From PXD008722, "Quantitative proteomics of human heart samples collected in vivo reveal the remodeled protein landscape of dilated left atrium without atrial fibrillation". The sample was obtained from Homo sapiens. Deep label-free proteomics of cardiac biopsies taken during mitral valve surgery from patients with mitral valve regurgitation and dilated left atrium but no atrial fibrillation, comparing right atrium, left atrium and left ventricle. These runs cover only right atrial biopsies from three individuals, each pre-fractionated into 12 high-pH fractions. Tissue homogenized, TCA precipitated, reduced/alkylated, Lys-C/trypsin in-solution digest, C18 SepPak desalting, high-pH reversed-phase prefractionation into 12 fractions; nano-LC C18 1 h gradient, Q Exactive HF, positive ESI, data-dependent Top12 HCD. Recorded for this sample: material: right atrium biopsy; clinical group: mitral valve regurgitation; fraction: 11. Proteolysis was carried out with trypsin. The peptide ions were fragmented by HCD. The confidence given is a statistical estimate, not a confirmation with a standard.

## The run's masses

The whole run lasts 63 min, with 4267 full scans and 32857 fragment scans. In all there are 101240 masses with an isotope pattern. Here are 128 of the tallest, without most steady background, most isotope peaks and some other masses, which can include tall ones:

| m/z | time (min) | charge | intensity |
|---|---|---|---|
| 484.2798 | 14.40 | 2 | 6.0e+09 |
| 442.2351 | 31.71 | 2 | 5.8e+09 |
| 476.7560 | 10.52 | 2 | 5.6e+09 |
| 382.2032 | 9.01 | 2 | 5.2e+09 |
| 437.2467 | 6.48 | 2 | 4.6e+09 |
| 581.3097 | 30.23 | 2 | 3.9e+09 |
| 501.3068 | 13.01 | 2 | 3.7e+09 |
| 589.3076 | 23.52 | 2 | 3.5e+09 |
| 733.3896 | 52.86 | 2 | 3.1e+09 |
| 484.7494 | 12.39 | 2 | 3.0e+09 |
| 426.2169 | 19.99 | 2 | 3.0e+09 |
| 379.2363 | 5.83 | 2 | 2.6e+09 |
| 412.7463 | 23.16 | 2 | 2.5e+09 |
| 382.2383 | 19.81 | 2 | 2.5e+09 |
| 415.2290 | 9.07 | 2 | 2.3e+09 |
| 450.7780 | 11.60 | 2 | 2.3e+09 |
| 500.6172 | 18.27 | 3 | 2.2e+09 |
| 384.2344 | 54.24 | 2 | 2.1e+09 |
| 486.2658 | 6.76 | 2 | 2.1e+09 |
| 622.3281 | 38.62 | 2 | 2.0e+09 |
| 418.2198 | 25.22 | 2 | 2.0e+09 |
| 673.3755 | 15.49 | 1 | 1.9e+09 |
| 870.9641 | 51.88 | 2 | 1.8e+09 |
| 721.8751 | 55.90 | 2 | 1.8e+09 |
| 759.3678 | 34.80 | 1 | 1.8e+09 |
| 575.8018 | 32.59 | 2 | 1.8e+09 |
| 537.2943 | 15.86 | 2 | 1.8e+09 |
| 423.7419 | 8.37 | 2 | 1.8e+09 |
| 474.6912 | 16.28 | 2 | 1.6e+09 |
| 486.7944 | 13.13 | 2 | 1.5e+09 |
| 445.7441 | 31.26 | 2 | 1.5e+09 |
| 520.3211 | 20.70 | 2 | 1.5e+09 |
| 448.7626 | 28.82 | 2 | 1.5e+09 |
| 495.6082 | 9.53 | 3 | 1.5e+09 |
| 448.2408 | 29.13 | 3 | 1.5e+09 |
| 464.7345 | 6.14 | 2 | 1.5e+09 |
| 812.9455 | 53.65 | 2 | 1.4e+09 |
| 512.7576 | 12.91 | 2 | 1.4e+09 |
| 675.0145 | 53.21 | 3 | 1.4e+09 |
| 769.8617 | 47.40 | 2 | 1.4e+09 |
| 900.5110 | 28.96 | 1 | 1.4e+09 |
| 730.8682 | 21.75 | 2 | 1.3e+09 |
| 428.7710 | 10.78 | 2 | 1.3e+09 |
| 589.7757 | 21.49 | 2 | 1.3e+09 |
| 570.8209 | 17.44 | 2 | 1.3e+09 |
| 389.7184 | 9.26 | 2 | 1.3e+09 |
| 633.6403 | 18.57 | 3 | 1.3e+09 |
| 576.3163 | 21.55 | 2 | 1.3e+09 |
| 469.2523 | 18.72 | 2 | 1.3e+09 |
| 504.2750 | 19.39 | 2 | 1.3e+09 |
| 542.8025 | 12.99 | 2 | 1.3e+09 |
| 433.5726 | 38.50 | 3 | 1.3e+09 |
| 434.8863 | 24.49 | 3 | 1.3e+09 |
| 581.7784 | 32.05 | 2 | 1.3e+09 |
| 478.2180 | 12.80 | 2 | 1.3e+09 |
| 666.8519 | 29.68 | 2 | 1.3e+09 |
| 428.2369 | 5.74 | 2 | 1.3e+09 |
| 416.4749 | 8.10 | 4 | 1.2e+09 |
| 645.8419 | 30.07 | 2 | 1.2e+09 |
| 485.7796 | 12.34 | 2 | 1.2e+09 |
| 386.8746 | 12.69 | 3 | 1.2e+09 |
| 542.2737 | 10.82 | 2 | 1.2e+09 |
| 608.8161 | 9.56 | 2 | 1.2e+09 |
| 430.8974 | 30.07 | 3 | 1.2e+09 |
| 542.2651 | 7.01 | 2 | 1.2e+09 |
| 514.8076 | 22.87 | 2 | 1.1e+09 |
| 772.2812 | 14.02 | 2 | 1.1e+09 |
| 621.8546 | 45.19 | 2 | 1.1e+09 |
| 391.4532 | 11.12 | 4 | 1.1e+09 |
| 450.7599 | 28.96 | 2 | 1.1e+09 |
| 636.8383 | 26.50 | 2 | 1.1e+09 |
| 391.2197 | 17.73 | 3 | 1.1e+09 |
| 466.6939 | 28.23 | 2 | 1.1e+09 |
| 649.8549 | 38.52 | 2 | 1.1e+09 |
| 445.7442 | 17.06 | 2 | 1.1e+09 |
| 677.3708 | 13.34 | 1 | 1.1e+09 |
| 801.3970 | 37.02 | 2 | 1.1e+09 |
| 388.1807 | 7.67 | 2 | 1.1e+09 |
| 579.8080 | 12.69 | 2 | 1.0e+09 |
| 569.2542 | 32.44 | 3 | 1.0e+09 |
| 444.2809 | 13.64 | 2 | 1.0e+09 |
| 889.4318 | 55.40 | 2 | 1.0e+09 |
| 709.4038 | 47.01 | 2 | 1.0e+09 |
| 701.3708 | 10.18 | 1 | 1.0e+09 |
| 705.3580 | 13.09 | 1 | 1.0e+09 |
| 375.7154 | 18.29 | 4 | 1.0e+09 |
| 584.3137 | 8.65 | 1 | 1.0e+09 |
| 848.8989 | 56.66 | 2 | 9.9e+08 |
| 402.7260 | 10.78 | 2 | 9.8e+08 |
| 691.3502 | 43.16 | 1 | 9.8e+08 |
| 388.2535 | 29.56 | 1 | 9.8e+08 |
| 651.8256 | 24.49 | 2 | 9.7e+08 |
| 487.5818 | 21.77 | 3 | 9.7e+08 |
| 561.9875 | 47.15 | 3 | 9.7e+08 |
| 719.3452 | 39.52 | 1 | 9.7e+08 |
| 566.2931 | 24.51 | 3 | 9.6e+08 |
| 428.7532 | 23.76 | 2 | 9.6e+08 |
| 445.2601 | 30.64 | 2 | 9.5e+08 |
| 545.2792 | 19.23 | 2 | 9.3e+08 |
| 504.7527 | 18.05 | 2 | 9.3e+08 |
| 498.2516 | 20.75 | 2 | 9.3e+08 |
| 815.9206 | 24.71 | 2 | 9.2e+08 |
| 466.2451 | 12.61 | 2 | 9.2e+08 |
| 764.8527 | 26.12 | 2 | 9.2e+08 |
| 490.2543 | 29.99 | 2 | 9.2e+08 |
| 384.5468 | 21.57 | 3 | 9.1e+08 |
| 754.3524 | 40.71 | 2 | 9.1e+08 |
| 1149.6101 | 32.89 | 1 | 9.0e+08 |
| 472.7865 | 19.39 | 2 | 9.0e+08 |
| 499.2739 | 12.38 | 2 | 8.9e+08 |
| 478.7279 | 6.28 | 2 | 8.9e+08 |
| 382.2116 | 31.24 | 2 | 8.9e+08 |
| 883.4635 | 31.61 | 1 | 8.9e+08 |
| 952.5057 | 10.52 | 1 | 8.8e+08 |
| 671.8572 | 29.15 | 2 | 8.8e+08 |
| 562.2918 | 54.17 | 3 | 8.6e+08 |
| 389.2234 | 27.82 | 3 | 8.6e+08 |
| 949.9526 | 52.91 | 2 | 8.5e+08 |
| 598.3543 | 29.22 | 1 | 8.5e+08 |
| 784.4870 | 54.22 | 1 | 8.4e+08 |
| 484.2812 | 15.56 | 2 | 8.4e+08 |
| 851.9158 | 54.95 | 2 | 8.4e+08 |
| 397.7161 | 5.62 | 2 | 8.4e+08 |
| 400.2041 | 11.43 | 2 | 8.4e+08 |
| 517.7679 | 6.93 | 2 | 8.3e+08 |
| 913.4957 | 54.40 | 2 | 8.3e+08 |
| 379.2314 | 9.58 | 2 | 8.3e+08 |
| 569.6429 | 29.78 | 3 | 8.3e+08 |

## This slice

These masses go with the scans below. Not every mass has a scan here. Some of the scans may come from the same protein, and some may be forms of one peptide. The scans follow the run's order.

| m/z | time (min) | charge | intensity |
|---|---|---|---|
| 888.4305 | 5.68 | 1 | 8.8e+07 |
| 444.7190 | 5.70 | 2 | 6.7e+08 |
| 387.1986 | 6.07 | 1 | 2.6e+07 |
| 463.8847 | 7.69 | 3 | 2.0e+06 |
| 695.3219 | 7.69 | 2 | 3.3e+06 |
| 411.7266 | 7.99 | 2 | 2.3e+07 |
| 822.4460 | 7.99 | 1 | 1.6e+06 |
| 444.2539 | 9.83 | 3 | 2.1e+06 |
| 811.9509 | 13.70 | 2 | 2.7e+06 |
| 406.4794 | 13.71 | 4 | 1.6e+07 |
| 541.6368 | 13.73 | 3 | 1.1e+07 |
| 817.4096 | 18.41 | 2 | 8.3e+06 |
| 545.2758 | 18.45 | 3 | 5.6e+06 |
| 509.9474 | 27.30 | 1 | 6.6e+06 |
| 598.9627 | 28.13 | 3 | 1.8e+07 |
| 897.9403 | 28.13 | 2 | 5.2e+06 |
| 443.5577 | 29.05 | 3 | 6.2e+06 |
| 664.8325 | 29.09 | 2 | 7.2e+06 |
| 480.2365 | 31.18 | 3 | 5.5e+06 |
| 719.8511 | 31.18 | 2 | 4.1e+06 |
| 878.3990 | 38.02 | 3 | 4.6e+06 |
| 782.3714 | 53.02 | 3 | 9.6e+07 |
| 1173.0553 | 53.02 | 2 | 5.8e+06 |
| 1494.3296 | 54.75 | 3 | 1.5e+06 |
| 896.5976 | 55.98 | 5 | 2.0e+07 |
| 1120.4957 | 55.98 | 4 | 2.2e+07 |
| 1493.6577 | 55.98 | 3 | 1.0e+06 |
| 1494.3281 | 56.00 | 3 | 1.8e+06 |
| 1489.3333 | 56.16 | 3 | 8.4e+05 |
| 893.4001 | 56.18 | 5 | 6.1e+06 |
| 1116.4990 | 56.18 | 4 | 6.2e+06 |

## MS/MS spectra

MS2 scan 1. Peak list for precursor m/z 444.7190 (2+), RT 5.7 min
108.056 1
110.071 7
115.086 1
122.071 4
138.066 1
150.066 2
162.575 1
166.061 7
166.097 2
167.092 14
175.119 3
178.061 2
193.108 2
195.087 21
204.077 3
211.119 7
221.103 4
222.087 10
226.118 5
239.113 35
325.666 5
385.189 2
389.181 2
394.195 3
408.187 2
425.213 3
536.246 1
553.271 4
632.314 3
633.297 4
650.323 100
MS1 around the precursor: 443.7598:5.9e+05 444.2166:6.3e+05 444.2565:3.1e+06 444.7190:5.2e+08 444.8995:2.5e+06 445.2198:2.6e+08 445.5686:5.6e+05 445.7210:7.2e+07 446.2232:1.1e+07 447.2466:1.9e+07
Candidates, best first:
* THPQYSR [99%]
Protein: Hexokinase-1 (HK1, P19367)
Ions assigned: 650.323: y5; 239.113: b2; 211.119: a2; 110.071: imm(H); 226.118: internal PQ; 325.666: y5(2+); 633.297: y5-NH3; 553.271: y4; 221.103: b2-H2O; 425.213: y3; 175.119: y1; 394.195: y6(2+); 632.314: y5-H2O; 389.181: internal PQY; 385.189: y6-H2O(2+); 408.187: y3-NH3; 536.246: y4-NH3

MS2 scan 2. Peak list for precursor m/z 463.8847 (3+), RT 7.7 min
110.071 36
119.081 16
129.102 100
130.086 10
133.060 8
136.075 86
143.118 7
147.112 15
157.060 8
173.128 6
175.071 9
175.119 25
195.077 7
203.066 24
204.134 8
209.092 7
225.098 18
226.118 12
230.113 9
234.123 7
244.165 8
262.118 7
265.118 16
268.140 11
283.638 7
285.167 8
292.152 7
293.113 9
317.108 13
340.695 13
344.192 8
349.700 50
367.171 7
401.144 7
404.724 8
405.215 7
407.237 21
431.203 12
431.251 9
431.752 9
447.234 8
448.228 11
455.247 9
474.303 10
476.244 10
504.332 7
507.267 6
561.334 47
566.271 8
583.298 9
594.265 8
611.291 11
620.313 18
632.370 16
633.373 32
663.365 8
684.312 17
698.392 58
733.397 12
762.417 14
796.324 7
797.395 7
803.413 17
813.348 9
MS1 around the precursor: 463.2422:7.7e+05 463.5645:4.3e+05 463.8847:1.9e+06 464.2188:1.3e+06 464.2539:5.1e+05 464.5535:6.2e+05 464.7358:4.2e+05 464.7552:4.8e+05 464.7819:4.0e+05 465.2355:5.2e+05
Candidates, best first:
* QRYYSDTNKTN [99%]
Protein: Electron transfer flavoprotein regulatory factor 1 (ETFRF1, Q6IPR1)
Ions assigned: 136.075: imm(Y); 431.203: b3-NH3; 268.140: b2-NH3; 448.228: b3; 611.291: b4; 476.244: y4; 583.298: a4; 813.348: b6; 230.113: y4-NH3(2+); 285.167: b2; 594.265: b4-NH3; 133.060: y1; 344.192: y3-H2O; 796.324: b6-NH3

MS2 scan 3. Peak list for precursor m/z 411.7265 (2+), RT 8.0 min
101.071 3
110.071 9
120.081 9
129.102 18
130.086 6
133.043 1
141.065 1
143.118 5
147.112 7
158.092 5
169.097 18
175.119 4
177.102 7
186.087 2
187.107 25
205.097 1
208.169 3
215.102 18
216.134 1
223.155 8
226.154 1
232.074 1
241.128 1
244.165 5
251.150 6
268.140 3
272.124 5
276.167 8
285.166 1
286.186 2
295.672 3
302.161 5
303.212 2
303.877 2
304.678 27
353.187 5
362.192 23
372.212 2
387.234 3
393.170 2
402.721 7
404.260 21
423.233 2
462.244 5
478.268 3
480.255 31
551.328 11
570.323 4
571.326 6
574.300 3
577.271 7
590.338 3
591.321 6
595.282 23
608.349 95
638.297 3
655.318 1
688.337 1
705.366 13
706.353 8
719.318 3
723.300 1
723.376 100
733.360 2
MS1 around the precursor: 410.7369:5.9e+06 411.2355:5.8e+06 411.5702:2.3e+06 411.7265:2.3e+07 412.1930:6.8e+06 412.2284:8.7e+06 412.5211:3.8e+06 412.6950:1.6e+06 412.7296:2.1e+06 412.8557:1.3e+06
Candidates, best first:
* VDGFTRK [99%]
Protein: Serine/threonine-protein phosphatase 2A 56 kDa regulatory subunit alpha isoform (PPP2R5A, Q15172)
Ions assigned: 723.376: y6; 608.349: y5; 304.678: y5(2+); 187.107: a2; 362.192: y6(2+); 404.260: y3; 129.102: y1-H2O; 215.102: b2; 705.366: y6-H2O; 551.328: y4; 120.081: imm(F); 276.167: y4(2+); 706.353: y6-NH3; 147.112: y1; 177.102: internal GF-CO; 402.721: precursor-H2O(2+); 591.321: y5-NH3; 130.086: y1-NH3; 353.187: y6-H2O(2+); 462.244: internal GFTR; 272.124: b3; 387.234: y3-NH3; 295.672: y5-H2O(2+); 590.338: y5-H2O; 286.186: y2-NH3; 303.212: y2; 205.097: internal GF

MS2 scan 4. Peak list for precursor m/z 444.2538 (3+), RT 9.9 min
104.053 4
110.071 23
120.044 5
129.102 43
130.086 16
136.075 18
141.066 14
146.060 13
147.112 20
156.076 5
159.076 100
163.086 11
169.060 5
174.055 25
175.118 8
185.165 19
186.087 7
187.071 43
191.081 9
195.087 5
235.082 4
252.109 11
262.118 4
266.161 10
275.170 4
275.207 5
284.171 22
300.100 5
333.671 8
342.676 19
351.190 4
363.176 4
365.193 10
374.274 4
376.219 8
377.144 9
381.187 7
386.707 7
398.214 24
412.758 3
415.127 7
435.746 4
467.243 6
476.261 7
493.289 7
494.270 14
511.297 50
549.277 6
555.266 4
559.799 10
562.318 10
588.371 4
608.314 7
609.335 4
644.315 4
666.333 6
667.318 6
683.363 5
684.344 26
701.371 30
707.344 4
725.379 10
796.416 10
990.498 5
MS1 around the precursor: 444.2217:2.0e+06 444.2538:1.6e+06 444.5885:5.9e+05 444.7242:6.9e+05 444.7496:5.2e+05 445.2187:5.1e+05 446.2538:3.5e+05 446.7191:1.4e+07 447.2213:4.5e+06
Candidates, best first:
* LVKGHAYSVTGAK [99%]
Protein: Calpain-1 catalytic subunit (CAPN1, P07384)
Ions assigned: 129.102: y1-H2O; 110.071: imm(H); 147.112: y1; 185.165: a2; 136.075: imm(Y); 130.086: y1-NH3; 562.318: y6; 559.799: y11(2+); 725.379: y7; 796.416: y8; 376.219: y4; 467.243: y9(2+); 990.498: y10; 609.335: y12(2+); 275.170: y3

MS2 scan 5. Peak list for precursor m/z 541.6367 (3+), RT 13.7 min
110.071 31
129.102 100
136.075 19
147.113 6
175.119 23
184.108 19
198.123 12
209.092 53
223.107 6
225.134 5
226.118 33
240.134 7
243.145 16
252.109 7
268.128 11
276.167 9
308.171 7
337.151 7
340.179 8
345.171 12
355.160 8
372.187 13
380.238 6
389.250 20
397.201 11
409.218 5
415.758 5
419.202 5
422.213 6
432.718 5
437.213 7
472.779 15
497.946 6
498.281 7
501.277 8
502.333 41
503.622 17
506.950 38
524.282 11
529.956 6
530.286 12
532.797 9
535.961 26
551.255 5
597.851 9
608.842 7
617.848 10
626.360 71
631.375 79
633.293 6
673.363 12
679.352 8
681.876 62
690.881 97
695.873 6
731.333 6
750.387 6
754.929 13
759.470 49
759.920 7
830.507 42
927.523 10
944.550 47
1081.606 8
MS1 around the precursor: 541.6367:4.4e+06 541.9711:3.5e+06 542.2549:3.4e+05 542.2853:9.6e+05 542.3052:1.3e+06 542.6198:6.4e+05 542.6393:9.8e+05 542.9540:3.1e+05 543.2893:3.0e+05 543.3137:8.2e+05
Candidates, best first:
* NKEGLHNAKEILTR [99%]
Protein: Hexokinase-1 (HK1, P19367)
Ions assigned: 690.881: y12(2+); 631.375: y5; 626.360: y11(2+); 681.876: y12-H2O(2+); 759.470: y6; 944.550: y8; 830.507: y7; 502.333: y4; 226.118: b2-NH3; 110.071: imm(H); 535.961: precursor-NH3(3+); 175.119: y1; 389.250: y3; 503.622: y13(3+); 243.145: b2; 472.779: y8(2+); 754.929: y13(2+); 372.187: b3; 397.201: b7(2+); 524.282: b5-H2O; 617.848: y11-NH3(2+); 927.523: y8-NH3; 532.797: y9-NH3(2+); 276.167: y2; 597.851: y10(2+); 1081.606: y9; 679.352: b6; 340.179: b6(2+); 355.160: b3-NH3; 252.109: internal HN; 308.171: internal GLH; 437.213: internal EGLH; 422.213: internal GLHN; 380.238: y6(2+); 225.134: b2-H2O; 415.758: y7(2+); 432.718: b8(2+)

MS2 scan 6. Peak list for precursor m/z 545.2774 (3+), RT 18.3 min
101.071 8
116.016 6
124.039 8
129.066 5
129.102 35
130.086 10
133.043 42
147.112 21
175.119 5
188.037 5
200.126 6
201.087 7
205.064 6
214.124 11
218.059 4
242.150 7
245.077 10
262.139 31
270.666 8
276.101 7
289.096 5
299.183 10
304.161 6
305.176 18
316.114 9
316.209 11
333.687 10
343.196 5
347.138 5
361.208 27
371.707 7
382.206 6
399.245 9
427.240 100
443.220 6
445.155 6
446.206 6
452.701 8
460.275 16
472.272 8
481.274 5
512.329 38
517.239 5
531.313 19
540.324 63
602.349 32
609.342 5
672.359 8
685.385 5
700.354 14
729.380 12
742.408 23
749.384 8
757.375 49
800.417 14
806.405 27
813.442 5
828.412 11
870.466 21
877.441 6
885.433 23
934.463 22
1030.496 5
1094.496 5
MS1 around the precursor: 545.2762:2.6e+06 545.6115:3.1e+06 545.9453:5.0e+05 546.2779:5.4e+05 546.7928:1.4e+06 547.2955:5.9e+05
Candidates, best first:
* RAAQLC[+57.0215]GAGM[+15.9949]AAVVDK [99%]
Protein: Hexokinase-1 (HK1, P19367)
Ions assigned: 427.240: b4; 540.324: b5; 757.375: b7; 133.043: imm(C(cam)); 512.329: a5; 129.102: y1-H2O; 602.349: y6; 262.139: y2; 361.208: y3; 806.405: y8; 742.408: y8-CH4SO; 885.433: b9; 934.463: y10; 147.112: y1; 870.466: y10-CH4SO; 531.313: y5; 460.275: y4; 700.354: b6; 800.417: a8; 729.380: a7; 828.412: b8; 214.124: b4(2+); 130.086: y1-NH3; 299.183: b3; 399.245: a4; 270.666: b5(2+); 672.359: a6; 101.071: imm(Q); 749.384: y7; 242.150: internal QL; 276.101: internal AGM[+15.9949]; 205.064: internal GM[+15.9949]; 877.441: y9; 443.220: b9(2+); 347.138: internal AGM[+15.9949]A; 1094.496: y11; 813.442: y9-CH4SO; 289.096: internal C[+57.0215]GA; 685.385: y7-CH4SO; 129.066: internal GA; 1030.496: y11-CH4SO; 343.196: y3-H2O; 218.059: internal C[+57.0215]G

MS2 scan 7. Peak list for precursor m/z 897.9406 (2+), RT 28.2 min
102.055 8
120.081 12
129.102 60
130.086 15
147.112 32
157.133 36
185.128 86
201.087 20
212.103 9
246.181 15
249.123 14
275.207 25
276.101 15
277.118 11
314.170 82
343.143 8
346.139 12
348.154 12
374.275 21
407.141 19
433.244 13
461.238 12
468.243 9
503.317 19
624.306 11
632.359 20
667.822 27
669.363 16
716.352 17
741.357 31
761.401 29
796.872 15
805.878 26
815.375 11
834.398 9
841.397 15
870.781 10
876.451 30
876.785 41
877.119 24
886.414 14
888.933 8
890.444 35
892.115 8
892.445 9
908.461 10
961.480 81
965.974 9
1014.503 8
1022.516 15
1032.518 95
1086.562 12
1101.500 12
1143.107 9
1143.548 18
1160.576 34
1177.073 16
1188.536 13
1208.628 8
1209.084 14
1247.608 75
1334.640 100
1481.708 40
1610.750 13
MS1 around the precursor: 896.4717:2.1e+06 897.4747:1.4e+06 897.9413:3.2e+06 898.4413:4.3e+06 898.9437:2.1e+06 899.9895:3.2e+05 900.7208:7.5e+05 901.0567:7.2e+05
Candidates, best first:
* LAEFSSQAAEEEEKVK [99%]
Protein: Myosin-14 (MYH14, Q7Z406)
Ions assigned: 1334.640: y12; 1032.518: y9; 185.128: b2; 314.170: b3; 961.480: y8; 1247.608: y11; 129.102: y1-H2O; 1481.708: y13; 157.133: a2; 890.444: y7; 1160.576: y10; 147.112: y1; 741.357: y13(2+); 761.401: y6; 667.822: y12(2+); 805.878: y14(2+); 374.275: y3; 632.359: y5; 201.087: internal AE; 503.317: y4; 1143.548: y10-NH3; 796.872: y14-H2O(2+); 246.181: y2; 130.086: y1-NH3; 841.397: y15(2+); 249.123: internal EF-CO; 433.244: a4; 1610.750: y14; 120.081: imm(F); 461.238: b4; 348.154: internal AEF; 277.118: internal EF; 624.306: y11(2+); 834.398: b8; 1014.503: y9-H2O; 102.055: imm(E); 888.933: precursor-H2O(2+)

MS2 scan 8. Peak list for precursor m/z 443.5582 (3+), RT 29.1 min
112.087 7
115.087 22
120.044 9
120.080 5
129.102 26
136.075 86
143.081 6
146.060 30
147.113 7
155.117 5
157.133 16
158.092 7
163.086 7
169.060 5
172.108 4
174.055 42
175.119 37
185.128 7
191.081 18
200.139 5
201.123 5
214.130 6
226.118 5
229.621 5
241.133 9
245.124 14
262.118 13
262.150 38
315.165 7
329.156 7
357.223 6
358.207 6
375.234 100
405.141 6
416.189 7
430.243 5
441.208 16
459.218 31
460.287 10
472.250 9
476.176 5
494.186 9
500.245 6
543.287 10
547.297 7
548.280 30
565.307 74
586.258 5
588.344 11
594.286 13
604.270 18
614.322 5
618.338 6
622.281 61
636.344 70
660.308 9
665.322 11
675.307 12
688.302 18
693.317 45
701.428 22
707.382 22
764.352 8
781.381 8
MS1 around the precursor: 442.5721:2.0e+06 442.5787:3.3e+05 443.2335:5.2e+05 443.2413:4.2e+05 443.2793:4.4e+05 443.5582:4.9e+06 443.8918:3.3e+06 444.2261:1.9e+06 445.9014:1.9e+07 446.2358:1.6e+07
Candidates, best first:
* KADGSYAAW[+3.9949]LSR [90%]
Protein: Complement C4-A (C4A, P0C0L4) (or a close relative)
Ions assigned: 375.234: y3; 136.075: imm(Y); 565.307: y4; 636.344: y5; 622.281: b6; 693.317: b7; 262.150: y2; 175.119: y1; 459.218: b5; 548.280: y4-NH3; 707.382: y6; 115.087: internal AA-CO; 604.270: b6-H2O; 441.208: b5-H2O; 245.124: y2-NH3; 594.286: a6; 262.118: internal AW[+3.9949]; 675.307: b7-H2O; 665.322: a7; 764.352: b8; 158.092: y1-NH3; 112.087: imm(R-NH3); 315.165: b3; 547.297: y4-H2O; 618.338: y5-H2O; 358.207: y3-NH3; 357.223: y3-H2O; 143.081: internal AA; 200.139: b2; 201.123: internal LS

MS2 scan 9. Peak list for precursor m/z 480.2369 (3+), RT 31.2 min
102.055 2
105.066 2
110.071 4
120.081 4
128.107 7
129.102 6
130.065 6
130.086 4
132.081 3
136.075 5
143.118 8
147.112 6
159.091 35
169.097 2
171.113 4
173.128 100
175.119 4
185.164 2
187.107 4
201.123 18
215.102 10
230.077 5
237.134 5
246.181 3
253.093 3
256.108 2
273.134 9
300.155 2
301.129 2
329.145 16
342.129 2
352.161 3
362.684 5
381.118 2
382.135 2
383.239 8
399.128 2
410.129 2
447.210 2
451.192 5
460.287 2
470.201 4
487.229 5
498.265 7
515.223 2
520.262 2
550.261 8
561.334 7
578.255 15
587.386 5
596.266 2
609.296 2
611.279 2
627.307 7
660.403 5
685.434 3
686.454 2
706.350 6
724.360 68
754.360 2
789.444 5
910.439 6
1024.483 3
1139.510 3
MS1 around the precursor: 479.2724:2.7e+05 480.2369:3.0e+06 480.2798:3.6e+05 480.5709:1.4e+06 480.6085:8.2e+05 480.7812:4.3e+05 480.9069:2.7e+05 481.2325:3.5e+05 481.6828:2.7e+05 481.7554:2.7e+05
Candidates, best first:
* SIVDNWPEN[+0.9840]HVK [99%]
Protein: NAD-dependent malic enzyme, mitochondrial (ME2, P23368)
Ions assigned: 173.128: a2; 724.360: y6; 159.091: imm(W); 201.123: b2; 329.145: internal VDN; 578.255: internal PEN[+0.9840]HV; 215.102: internal VD; 273.134: internal NW-CO; 383.239: y3; 627.307: y5; 498.265: y4; 910.439: y7; 706.350: y6-H2O; 129.102: y1-H2O; 147.112: y1; 230.077: internal DN; 362.684: y6(2+); 237.134: internal HV; 110.071: imm(H); 130.086: y1-NH3; 187.107: internal VD-CO; 1139.510: y9; 1024.483: y8; 253.093: internal N[+0.9840]H; 246.181: y2; 352.161: internal N[+0.9840]HV; 447.210: y7-NH3(2+); 382.135: internal EN[+0.9840]H; 102.055: imm(E); 609.296: y5-H2O; 301.129: internal NW; 342.129: internal PEN[+0.9840]; 515.223: internal VDNW; 611.279: y10-NH3(2+)

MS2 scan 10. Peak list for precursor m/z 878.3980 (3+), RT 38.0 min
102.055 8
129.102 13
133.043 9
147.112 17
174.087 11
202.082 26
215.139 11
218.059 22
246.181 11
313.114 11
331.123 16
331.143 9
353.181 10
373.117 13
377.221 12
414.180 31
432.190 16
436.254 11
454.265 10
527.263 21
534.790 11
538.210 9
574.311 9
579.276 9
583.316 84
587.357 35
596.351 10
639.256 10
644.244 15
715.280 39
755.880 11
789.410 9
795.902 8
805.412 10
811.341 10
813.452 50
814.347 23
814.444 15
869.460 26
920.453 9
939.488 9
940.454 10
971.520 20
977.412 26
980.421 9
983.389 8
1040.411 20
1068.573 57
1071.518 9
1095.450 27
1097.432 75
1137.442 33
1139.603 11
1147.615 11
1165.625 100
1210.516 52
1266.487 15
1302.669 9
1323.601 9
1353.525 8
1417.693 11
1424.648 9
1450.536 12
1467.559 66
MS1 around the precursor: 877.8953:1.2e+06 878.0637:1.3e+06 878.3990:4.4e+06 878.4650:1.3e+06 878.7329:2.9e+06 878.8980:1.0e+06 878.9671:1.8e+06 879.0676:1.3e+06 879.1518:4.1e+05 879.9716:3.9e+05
Candidates, best first: unassigned
Seems to contain ions of: GC[+57.0215]ITIIGGGDTATC[+57.0215]C[+57.0215]AK, 2+, precursor 877.90. Ions: 147.112: y1; 218.059: b2; 331.143: b3; 432.190: b4; 538.210: y4; 639.256: y5; 811.341: y7; 983.389: y9; 1040.411: y10; 1097.432: y11; 1210.516: y12; 1323.601: y13; 1424.648: y14

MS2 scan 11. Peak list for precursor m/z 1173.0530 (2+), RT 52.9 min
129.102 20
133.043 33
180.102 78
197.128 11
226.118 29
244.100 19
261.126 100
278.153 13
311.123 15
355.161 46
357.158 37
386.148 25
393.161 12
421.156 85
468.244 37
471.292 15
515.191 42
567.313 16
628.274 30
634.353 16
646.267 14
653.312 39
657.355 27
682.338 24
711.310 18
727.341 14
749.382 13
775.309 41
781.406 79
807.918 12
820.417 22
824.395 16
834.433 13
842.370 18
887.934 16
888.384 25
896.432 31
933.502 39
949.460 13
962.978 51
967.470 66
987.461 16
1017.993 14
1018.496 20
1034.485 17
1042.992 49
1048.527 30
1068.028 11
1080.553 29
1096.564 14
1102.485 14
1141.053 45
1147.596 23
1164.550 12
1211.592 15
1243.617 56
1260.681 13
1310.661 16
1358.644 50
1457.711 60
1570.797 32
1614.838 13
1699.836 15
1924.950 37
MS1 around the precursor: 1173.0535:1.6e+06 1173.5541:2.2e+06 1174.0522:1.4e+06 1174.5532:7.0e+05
Candidates, best first:
* LM[+15.9949]C[+57.0215]PQEIVDYIADKKDVYE [99%]
Protein: Acyl carrier protein, mitochondrial (NDUFAB1, O14561)
Ions assigned: 261.126: b2; 421.156: b3; 781.406: y6; 967.470: y8; 1457.711: y12; 1243.617: y10; 962.978: y16(2+); 1358.644: y11; 1042.992: y17(2+); 355.161: internal PQE; 1141.053: precursor-CH4SO(2+); 515.191: internal C[+57.0215]PQE; 775.309: b6; 653.312: y5; 357.158: b3-CH4SO; 468.244: internal PQEI; 1924.950: y16; 133.043: imm(C(cam)); 1570.797: y13; 896.432: y7; 226.118: internal PQ; 1080.553: y9; 386.148: internal C[+57.0215]PQ; 682.338: internal PQEIVD; 1018.496: b17(2+) M+1; 711.310: b6-CH4SO; 1034.485: y17-NH3(2+); 567.313: internal PQEIV; 824.395: b7-CH4SO; 987.461: b8; 471.292: internal KKDV; 311.123: y2; 1699.836: y14; 1017.993: b17(2+); 646.267: b5; 1102.485: b9; 949.460: y8-H2O; 393.161: a3; 197.128: b2-CH4SO

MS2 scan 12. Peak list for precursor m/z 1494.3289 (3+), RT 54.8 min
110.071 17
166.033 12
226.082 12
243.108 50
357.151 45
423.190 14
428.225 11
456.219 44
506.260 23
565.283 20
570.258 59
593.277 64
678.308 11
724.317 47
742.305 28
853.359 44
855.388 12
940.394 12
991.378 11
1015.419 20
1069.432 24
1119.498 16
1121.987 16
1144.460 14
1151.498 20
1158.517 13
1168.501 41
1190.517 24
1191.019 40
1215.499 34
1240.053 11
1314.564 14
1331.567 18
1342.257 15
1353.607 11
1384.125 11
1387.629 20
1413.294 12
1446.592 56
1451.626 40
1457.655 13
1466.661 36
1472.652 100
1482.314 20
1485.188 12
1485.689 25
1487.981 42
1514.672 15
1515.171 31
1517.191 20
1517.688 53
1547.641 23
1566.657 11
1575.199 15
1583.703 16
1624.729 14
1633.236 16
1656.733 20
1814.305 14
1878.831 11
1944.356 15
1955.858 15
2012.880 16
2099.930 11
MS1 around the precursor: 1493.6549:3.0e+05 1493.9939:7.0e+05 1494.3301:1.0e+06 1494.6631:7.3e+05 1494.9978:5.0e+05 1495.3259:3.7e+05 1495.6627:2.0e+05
Candidates, best first:
* NQNVHMESEVYDTPENIVHGSGSQLFDHVAEC[+57.0215]LGDFM[+15.9949]EK with an M+2 precursor [75%]
* NQNVHMESEVYDTPEN[+0.9840]IVHGSGSQLFDHVAEC[+57.0215]LGDFM[+15.9949]EK with an M+1 precursor [25%]
The extra dalton could be deamidation or an isotope peak.
Protein: Hexokinase-1 (HK1, P19367)
Ions assigned, taking the likeliest candidate: 593.277: b5; 570.258: y4; 1446.592: b12; 1517.688: y27(2+) M+1; 243.108: b2; 724.317: b6; 357.151: b3; 456.219: b4; 853.359: b7; 1487.981: precursor-NH3(3+); 1168.501: b10; 1451.626: y12; 1191.019: b21(2+); 1466.661: y26(2+); 1215.499: y10; 1515.171: b27(2+) M+1; 742.305: y6; 1485.689: y27-CH4SO(2+) M+1; 1190.517: y21(2+); 1069.432: b9; 506.260: y4-CH4SO; 1547.641: b13; 1015.419: y8; 1517.191: y27(2+); 1151.498: y10-CH4SO; 1387.629: y12-CH4SO; 565.283: a5; 1331.567: b11; 110.071: imm(H); 1121.987: y20(2+); 1514.672: b27(2+); 1314.564: y11; 1144.460: y9; 423.190: y3; 1158.517: y21-CH4SO(2+); 1457.655: y26-H2O(2+); 1485.188: y27-CH4SO(2+); 226.082: b2-NH3; 855.388: y7; 940.394: b8; 428.225: a4; 1240.053: y22(2+); 1566.657: y13; 678.308: y6-CH4SO; 2099.930: b18; 1353.607: y24(2+)

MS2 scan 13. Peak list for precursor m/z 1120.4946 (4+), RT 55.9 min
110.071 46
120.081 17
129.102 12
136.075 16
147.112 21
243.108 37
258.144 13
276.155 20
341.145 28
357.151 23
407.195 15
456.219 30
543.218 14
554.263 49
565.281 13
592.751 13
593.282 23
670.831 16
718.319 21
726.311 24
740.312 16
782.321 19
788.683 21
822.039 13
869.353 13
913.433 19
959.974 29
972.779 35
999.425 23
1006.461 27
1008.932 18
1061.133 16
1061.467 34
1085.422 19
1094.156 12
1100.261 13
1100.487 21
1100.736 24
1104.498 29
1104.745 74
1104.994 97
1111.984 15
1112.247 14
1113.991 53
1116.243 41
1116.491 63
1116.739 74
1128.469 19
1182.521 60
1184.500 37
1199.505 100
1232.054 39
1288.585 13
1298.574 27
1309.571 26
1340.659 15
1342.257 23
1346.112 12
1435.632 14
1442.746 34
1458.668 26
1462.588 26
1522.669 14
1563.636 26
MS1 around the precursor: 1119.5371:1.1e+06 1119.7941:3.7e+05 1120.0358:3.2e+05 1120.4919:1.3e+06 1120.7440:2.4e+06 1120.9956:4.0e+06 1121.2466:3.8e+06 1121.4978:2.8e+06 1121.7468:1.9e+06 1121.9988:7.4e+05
Candidates, best first:
* NQNVHM[+15.9949]ESEVYDTPENIVHGSGSQLFDHVAEC[+57.0215]LGDFMEK [99%]
Protein: Hexokinase-1 (HK1, P19367)
Ions assigned: 1199.505: y10; 1104.994: y20-H2O(2+); 1104.745: precursor-CH4SO(4+) M+1; 1116.739: precursor-NH3(4+) M+2; 1116.491: precursor-NH3(4+) M+1; 1182.521: y21(2+); 1113.991: y20(2+); 554.263: y4; 110.071: imm(H); 1116.243: precursor-NH3(4+); 1232.054: y22(2+); 1184.500: b10; 243.108: b2; 972.779: y26(3+); 1061.467: b28(3+) M+1; 456.219: b4; 1104.498: precursor-CH4SO(4+); 341.145: internal PEN; 1298.574: y11; 1006.461: y27(3+); 1563.636: b13; 1462.588: b12; 1458.668: y26(2+); 726.311: y6; 357.151: b3; 999.425: y8; 593.282: b5; 147.112: y1; 788.683: y21(3+); 718.319: y12(2+); 276.155: y2; 782.321: b13(2+); 1085.422: b9; 1128.469: y9; 1008.932: b17(2+); 120.081: imm(F); 740.312: b6; 136.075: imm(Y); 1061.133: b28(3+); 407.195: y3; 1522.669: b27(2+); 1435.632: y12; 543.218: b9(2+); 869.353: b7; 565.281: a5; 1288.585: y23(2+); 592.751: b10(2+); 258.144: y2-H2O; 129.102: y1-H2O; 1094.156: b29(3+)

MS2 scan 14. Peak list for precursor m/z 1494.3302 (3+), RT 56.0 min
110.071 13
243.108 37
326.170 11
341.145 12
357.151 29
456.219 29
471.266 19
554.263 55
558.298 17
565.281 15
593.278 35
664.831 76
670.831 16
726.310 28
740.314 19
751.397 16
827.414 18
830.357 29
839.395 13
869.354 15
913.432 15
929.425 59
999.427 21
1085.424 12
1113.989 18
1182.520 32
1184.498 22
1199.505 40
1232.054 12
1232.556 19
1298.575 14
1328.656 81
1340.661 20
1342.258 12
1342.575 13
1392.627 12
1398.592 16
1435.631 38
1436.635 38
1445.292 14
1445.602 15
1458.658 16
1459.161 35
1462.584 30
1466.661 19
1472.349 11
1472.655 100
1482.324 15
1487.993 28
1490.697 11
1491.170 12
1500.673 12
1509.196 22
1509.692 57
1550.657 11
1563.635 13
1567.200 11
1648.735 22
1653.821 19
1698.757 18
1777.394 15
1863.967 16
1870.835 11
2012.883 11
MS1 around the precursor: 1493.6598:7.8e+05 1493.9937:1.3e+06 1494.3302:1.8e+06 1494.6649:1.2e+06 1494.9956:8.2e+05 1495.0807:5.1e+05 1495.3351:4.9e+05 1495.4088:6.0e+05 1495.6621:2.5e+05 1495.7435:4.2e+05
Candidates, best first:
* NQNVHM[+15.9949]ESEVYDTPEN[+0.9840]IVHGSGSQLFDHVAEC[+57.0215]LGDFMEK with an M+1 precursor [70%]
* NQNVHM[+15.9949]ESEVYDTPENIVHGSGSQLFDHVAEC[+57.0215]LGDFMEK with an M+2 precursor [15%]
The extra dalton could be deamidation or an isotope peak.
Protein: Hexokinase-1 (HK1, P19367)
Ions assigned, taking the likeliest candidate: 1472.655: precursor-CH4SO(3+); 1509.692: y27(2+); 554.263: y4; 1199.505: y10; 1435.631: y12; 1436.635: y12 M+1; 243.108: b2; 593.278: b5; 1459.161: y26(2+); 1182.520: y21(2+); 1462.584: b12; 357.151: b3; 456.219: b4; 726.310: y6; 1648.735: y29(2+); 1184.498: b10; 999.427: y8; 740.314: b6; 1232.556: y22(2+) M+1; 1113.989: y20(2+); 1398.592: b12-CH4SO; 869.354: b7; 565.281: a5; 1298.575: y11; 1563.635: b13; 110.071: imm(H); 839.395: y7; 1500.673: y27-H2O(2+); 1232.054: y22(2+); 1085.424: b9; 1567.200: y28(2+); 1550.657: y13

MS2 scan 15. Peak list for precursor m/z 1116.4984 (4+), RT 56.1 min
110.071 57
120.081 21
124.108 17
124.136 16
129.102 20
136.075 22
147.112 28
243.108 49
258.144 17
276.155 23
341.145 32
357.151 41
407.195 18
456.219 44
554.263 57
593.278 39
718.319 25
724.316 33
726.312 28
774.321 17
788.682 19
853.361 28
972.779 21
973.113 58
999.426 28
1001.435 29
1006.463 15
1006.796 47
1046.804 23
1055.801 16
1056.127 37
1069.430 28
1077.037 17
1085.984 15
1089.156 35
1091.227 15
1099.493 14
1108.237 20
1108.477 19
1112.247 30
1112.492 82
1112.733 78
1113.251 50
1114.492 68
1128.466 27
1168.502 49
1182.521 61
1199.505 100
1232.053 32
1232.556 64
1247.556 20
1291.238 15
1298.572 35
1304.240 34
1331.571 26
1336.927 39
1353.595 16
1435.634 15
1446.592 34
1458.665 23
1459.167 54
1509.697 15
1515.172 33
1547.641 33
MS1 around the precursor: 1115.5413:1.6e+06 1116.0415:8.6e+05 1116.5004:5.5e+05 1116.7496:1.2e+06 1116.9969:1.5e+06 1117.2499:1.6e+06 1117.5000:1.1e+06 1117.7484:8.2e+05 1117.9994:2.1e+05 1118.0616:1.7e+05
Against scan 13, this peptide measures about 15.98 Da lighter. Shared peaks include scan 13's y12, y12(2+), y21(2+), y21(3+), y22(2+), y26(2+), y26(3+) and y27(3+). Shifted by that mass: scan 13's b6 to 724.316, b7 to 853.361, b9 to 1069.430, b10 to 1168.502, b12 to 1446.592.
Candidates, best first:
* NQNVHMESEVYDTPENIVHGSGSQLFDHVAEC[+57.0215]LGDFMEK [99%]
Protein: Hexokinase-1 (HK1, P19367)
Ions assigned: 1199.505: y10; 1112.492: precursor-NH3(4+) M+1; 1112.733: precursor-NH3(4+) M+2; 1232.556: y22(2+) M+1; 1182.521: y21(2+); 973.113: y26(3+) M+1; 554.263: y4; 110.071: imm(H); 1459.167: y26(2+) M+1; 1168.502: b10; 243.108: b2; 1006.796: y27(3+) M+1; 456.219: b4; 357.151: b3; 593.278: b5; 1056.127: b28(3+) M+1; 1298.572: y11; 1446.592: b12; 724.316: b6; 1547.641: b13; 1232.053: y22(2+); 341.145: internal PEN; 1112.247: precursor-NH3(4+); 147.112: y1; 853.361: b7; 1069.430: b9; 726.312: y6; 999.426: y8; 1128.466: y9; 1331.571: b11; 718.319: y12(2+); 1458.665: y26(2+); 276.155: y2; 136.075: imm(Y); 972.779: y26(3+); 120.081: imm(F); 129.102: y1-H2O; 788.682: y21(3+); 407.195: y3; 258.144: y2-H2O; 774.321: b13(2+); 1055.801: b28(3+); 1006.463: y27(3+); 1435.634: y12

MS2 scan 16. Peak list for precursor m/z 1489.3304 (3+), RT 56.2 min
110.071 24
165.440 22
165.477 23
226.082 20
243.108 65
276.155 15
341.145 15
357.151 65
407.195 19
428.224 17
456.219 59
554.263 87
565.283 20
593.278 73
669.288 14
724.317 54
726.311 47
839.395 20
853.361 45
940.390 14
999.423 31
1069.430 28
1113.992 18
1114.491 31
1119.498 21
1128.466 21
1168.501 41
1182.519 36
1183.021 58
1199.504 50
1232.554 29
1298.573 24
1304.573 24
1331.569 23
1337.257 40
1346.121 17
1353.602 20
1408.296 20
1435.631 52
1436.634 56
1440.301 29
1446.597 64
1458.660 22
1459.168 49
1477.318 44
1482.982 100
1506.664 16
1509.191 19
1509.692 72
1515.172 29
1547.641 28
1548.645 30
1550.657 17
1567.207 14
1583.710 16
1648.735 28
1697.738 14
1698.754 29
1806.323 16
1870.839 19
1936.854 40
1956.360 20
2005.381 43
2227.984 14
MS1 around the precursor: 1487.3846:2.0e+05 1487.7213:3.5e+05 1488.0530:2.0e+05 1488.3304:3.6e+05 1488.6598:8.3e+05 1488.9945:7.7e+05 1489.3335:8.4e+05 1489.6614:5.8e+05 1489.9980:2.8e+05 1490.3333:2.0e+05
Candidates, best first:
* NQNVHMESEVYDTPEN[+0.9840]IVHGSGSQLFDHVAEC[+57.0215]LGDFMEK with an M+2 precursor [70%]
* NQNVHMESEVYDTPENIVHGSGSQLFDHVAEC[+57.0215]LGDFMEK with an M+3 precursor [15%]
The extra dalton could be deamidation or an isotope peak.
Protein: Hexokinase-1 (HK1, P19367)
Ions assigned, taking the likeliest candidate: 1482.982: precursor-NH3(3+); 554.263: y4; 593.278: b5; 1509.692: y27(2+); 243.108: b2; 357.151: b3; 1446.597: b12; 456.219: b4; 1183.021: y21(2+) M+1; 1436.634: y12 M+1; 724.317: b6; 1435.631: y12; 1199.504: y10; 1459.168: y26(2+); 726.311: y6; 853.361: b7; 1168.501: b10; 1182.519: y21(2+); 999.423: y8; 1114.491: y20(2+) M+1; 1548.645: b13 M+1; 1698.754: y14 M+1; 1515.172: b27(2+); 1648.735: y29(2+); 1547.641: b13; 1069.430: b9; 110.071: imm(H); 1298.573: y11; 1331.569: b11; 1119.498: b19(2+); 1128.466: y9; 565.283: a5; 226.082: b2-NH3; 839.395: y7; 407.195: y3; 1113.992: y20(2+); 428.224: a4; 1550.657: y13; 1346.121: y24(2+); 1506.664: b27-NH3(2+); 276.155: y2; 940.390: b8; 669.288: y5; 1567.207: y28(2+); 1697.738: y14

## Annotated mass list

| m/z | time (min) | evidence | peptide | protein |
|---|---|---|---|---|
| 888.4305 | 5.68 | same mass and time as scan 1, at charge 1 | THPQYSR | HK1 |
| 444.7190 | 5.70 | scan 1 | THPQYSR | HK1 |
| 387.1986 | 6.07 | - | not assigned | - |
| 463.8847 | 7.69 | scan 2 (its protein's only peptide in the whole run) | QRYYSDTNKTN | ETFRF1 (rests on one peptide) |
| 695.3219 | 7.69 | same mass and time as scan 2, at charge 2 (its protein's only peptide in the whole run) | QRYYSDTNKTN | ETFRF1 (rests on one peptide) |
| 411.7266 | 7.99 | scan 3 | VDGFTRK | PPP2R5A |
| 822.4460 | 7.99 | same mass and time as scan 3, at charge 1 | VDGFTRK | PPP2R5A |
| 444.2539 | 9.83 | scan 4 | LVKGHAYSVTGAK | CAPN1 |
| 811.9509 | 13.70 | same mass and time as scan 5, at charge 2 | NKEGLHNAKEILTR | HK1 |
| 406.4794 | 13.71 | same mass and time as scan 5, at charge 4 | NKEGLHNAKEILTR | HK1 |
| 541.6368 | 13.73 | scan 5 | NKEGLHNAKEILTR | HK1 |
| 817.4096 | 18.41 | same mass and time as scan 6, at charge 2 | RAAQLC[+57.0215]GAGM[+15.9949]AAVVDK | HK1 |
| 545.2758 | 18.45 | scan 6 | RAAQLC[+57.0215]GAGM[+15.9949]AAVVDK | HK1 |
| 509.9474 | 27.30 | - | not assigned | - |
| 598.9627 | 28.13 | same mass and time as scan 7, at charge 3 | LAEFSSQAAEEEEKVK | MYH14 |
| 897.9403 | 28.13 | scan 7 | LAEFSSQAAEEEEKVK | MYH14 |
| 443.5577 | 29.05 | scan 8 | KADGSYAAW[+3.9949]LSR | C4A (or a close relative) |
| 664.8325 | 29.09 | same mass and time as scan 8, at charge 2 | KADGSYAAW[+3.9949]LSR | C4A (or a close relative) |
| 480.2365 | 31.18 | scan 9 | SIVDNWPEN[+0.9840]HVK | ME2 |
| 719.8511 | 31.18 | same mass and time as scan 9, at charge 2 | SIVDNWPEN[+0.9840]HVK | ME2 |
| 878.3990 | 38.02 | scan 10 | not assigned | - |
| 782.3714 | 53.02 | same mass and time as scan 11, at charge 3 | LM[+15.9949]C[+57.0215]PQEIVDYIADKKDVYE | NDUFAB1 |
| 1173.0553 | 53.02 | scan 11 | LM[+15.9949]C[+57.0215]PQEIVDYIADKKDVYE | NDUFAB1 |
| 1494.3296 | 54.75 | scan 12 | NQNVHMESEVYDTPENIVHGSGSQLFDHVAEC[+57.0215]LGDFM[+15.9949]EK with an M+2 precursor (uncertain) | HK1 |
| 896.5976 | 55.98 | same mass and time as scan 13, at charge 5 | NQNVHM[+15.9949]ESEVYDTPENIVHGSGSQLFDHVAEC[+57.0215]LGDFMEK | HK1 |
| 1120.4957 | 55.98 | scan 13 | NQNVHM[+15.9949]ESEVYDTPENIVHGSGSQLFDHVAEC[+57.0215]LGDFMEK | HK1 |
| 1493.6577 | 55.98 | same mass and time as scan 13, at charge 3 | NQNVHM[+15.9949]ESEVYDTPENIVHGSGSQLFDHVAEC[+57.0215]LGDFMEK | HK1 |
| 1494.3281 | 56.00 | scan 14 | NQNVHM[+15.9949]ESEVYDTPEN[+0.9840]IVHGSGSQLFDHVAEC[+57.0215]LGDFMEK with an M+1 precursor (uncertain) | HK1 |
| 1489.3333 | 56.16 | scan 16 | NQNVHMESEVYDTPEN[+0.9840]IVHGSGSQLFDHVAEC[+57.0215]LGDFMEK with an M+2 precursor (uncertain) | HK1 |
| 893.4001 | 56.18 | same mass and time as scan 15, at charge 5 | NQNVHMESEVYDTPENIVHGSGSQLFDHVAEC[+57.0215]LGDFMEK | HK1 |
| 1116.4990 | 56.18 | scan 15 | NQNVHMESEVYDTPENIVHGSGSQLFDHVAEC[+57.0215]LGDFMEK | HK1 |

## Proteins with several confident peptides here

- Scans 1, 5, 6, 12, 13, 14, 15 and 16: 4 peptides of Hexokinase-1 (HK1, P19367). These scans cover residues 102-140, 345-358, 419-425 and 829-844 of its 917 residues.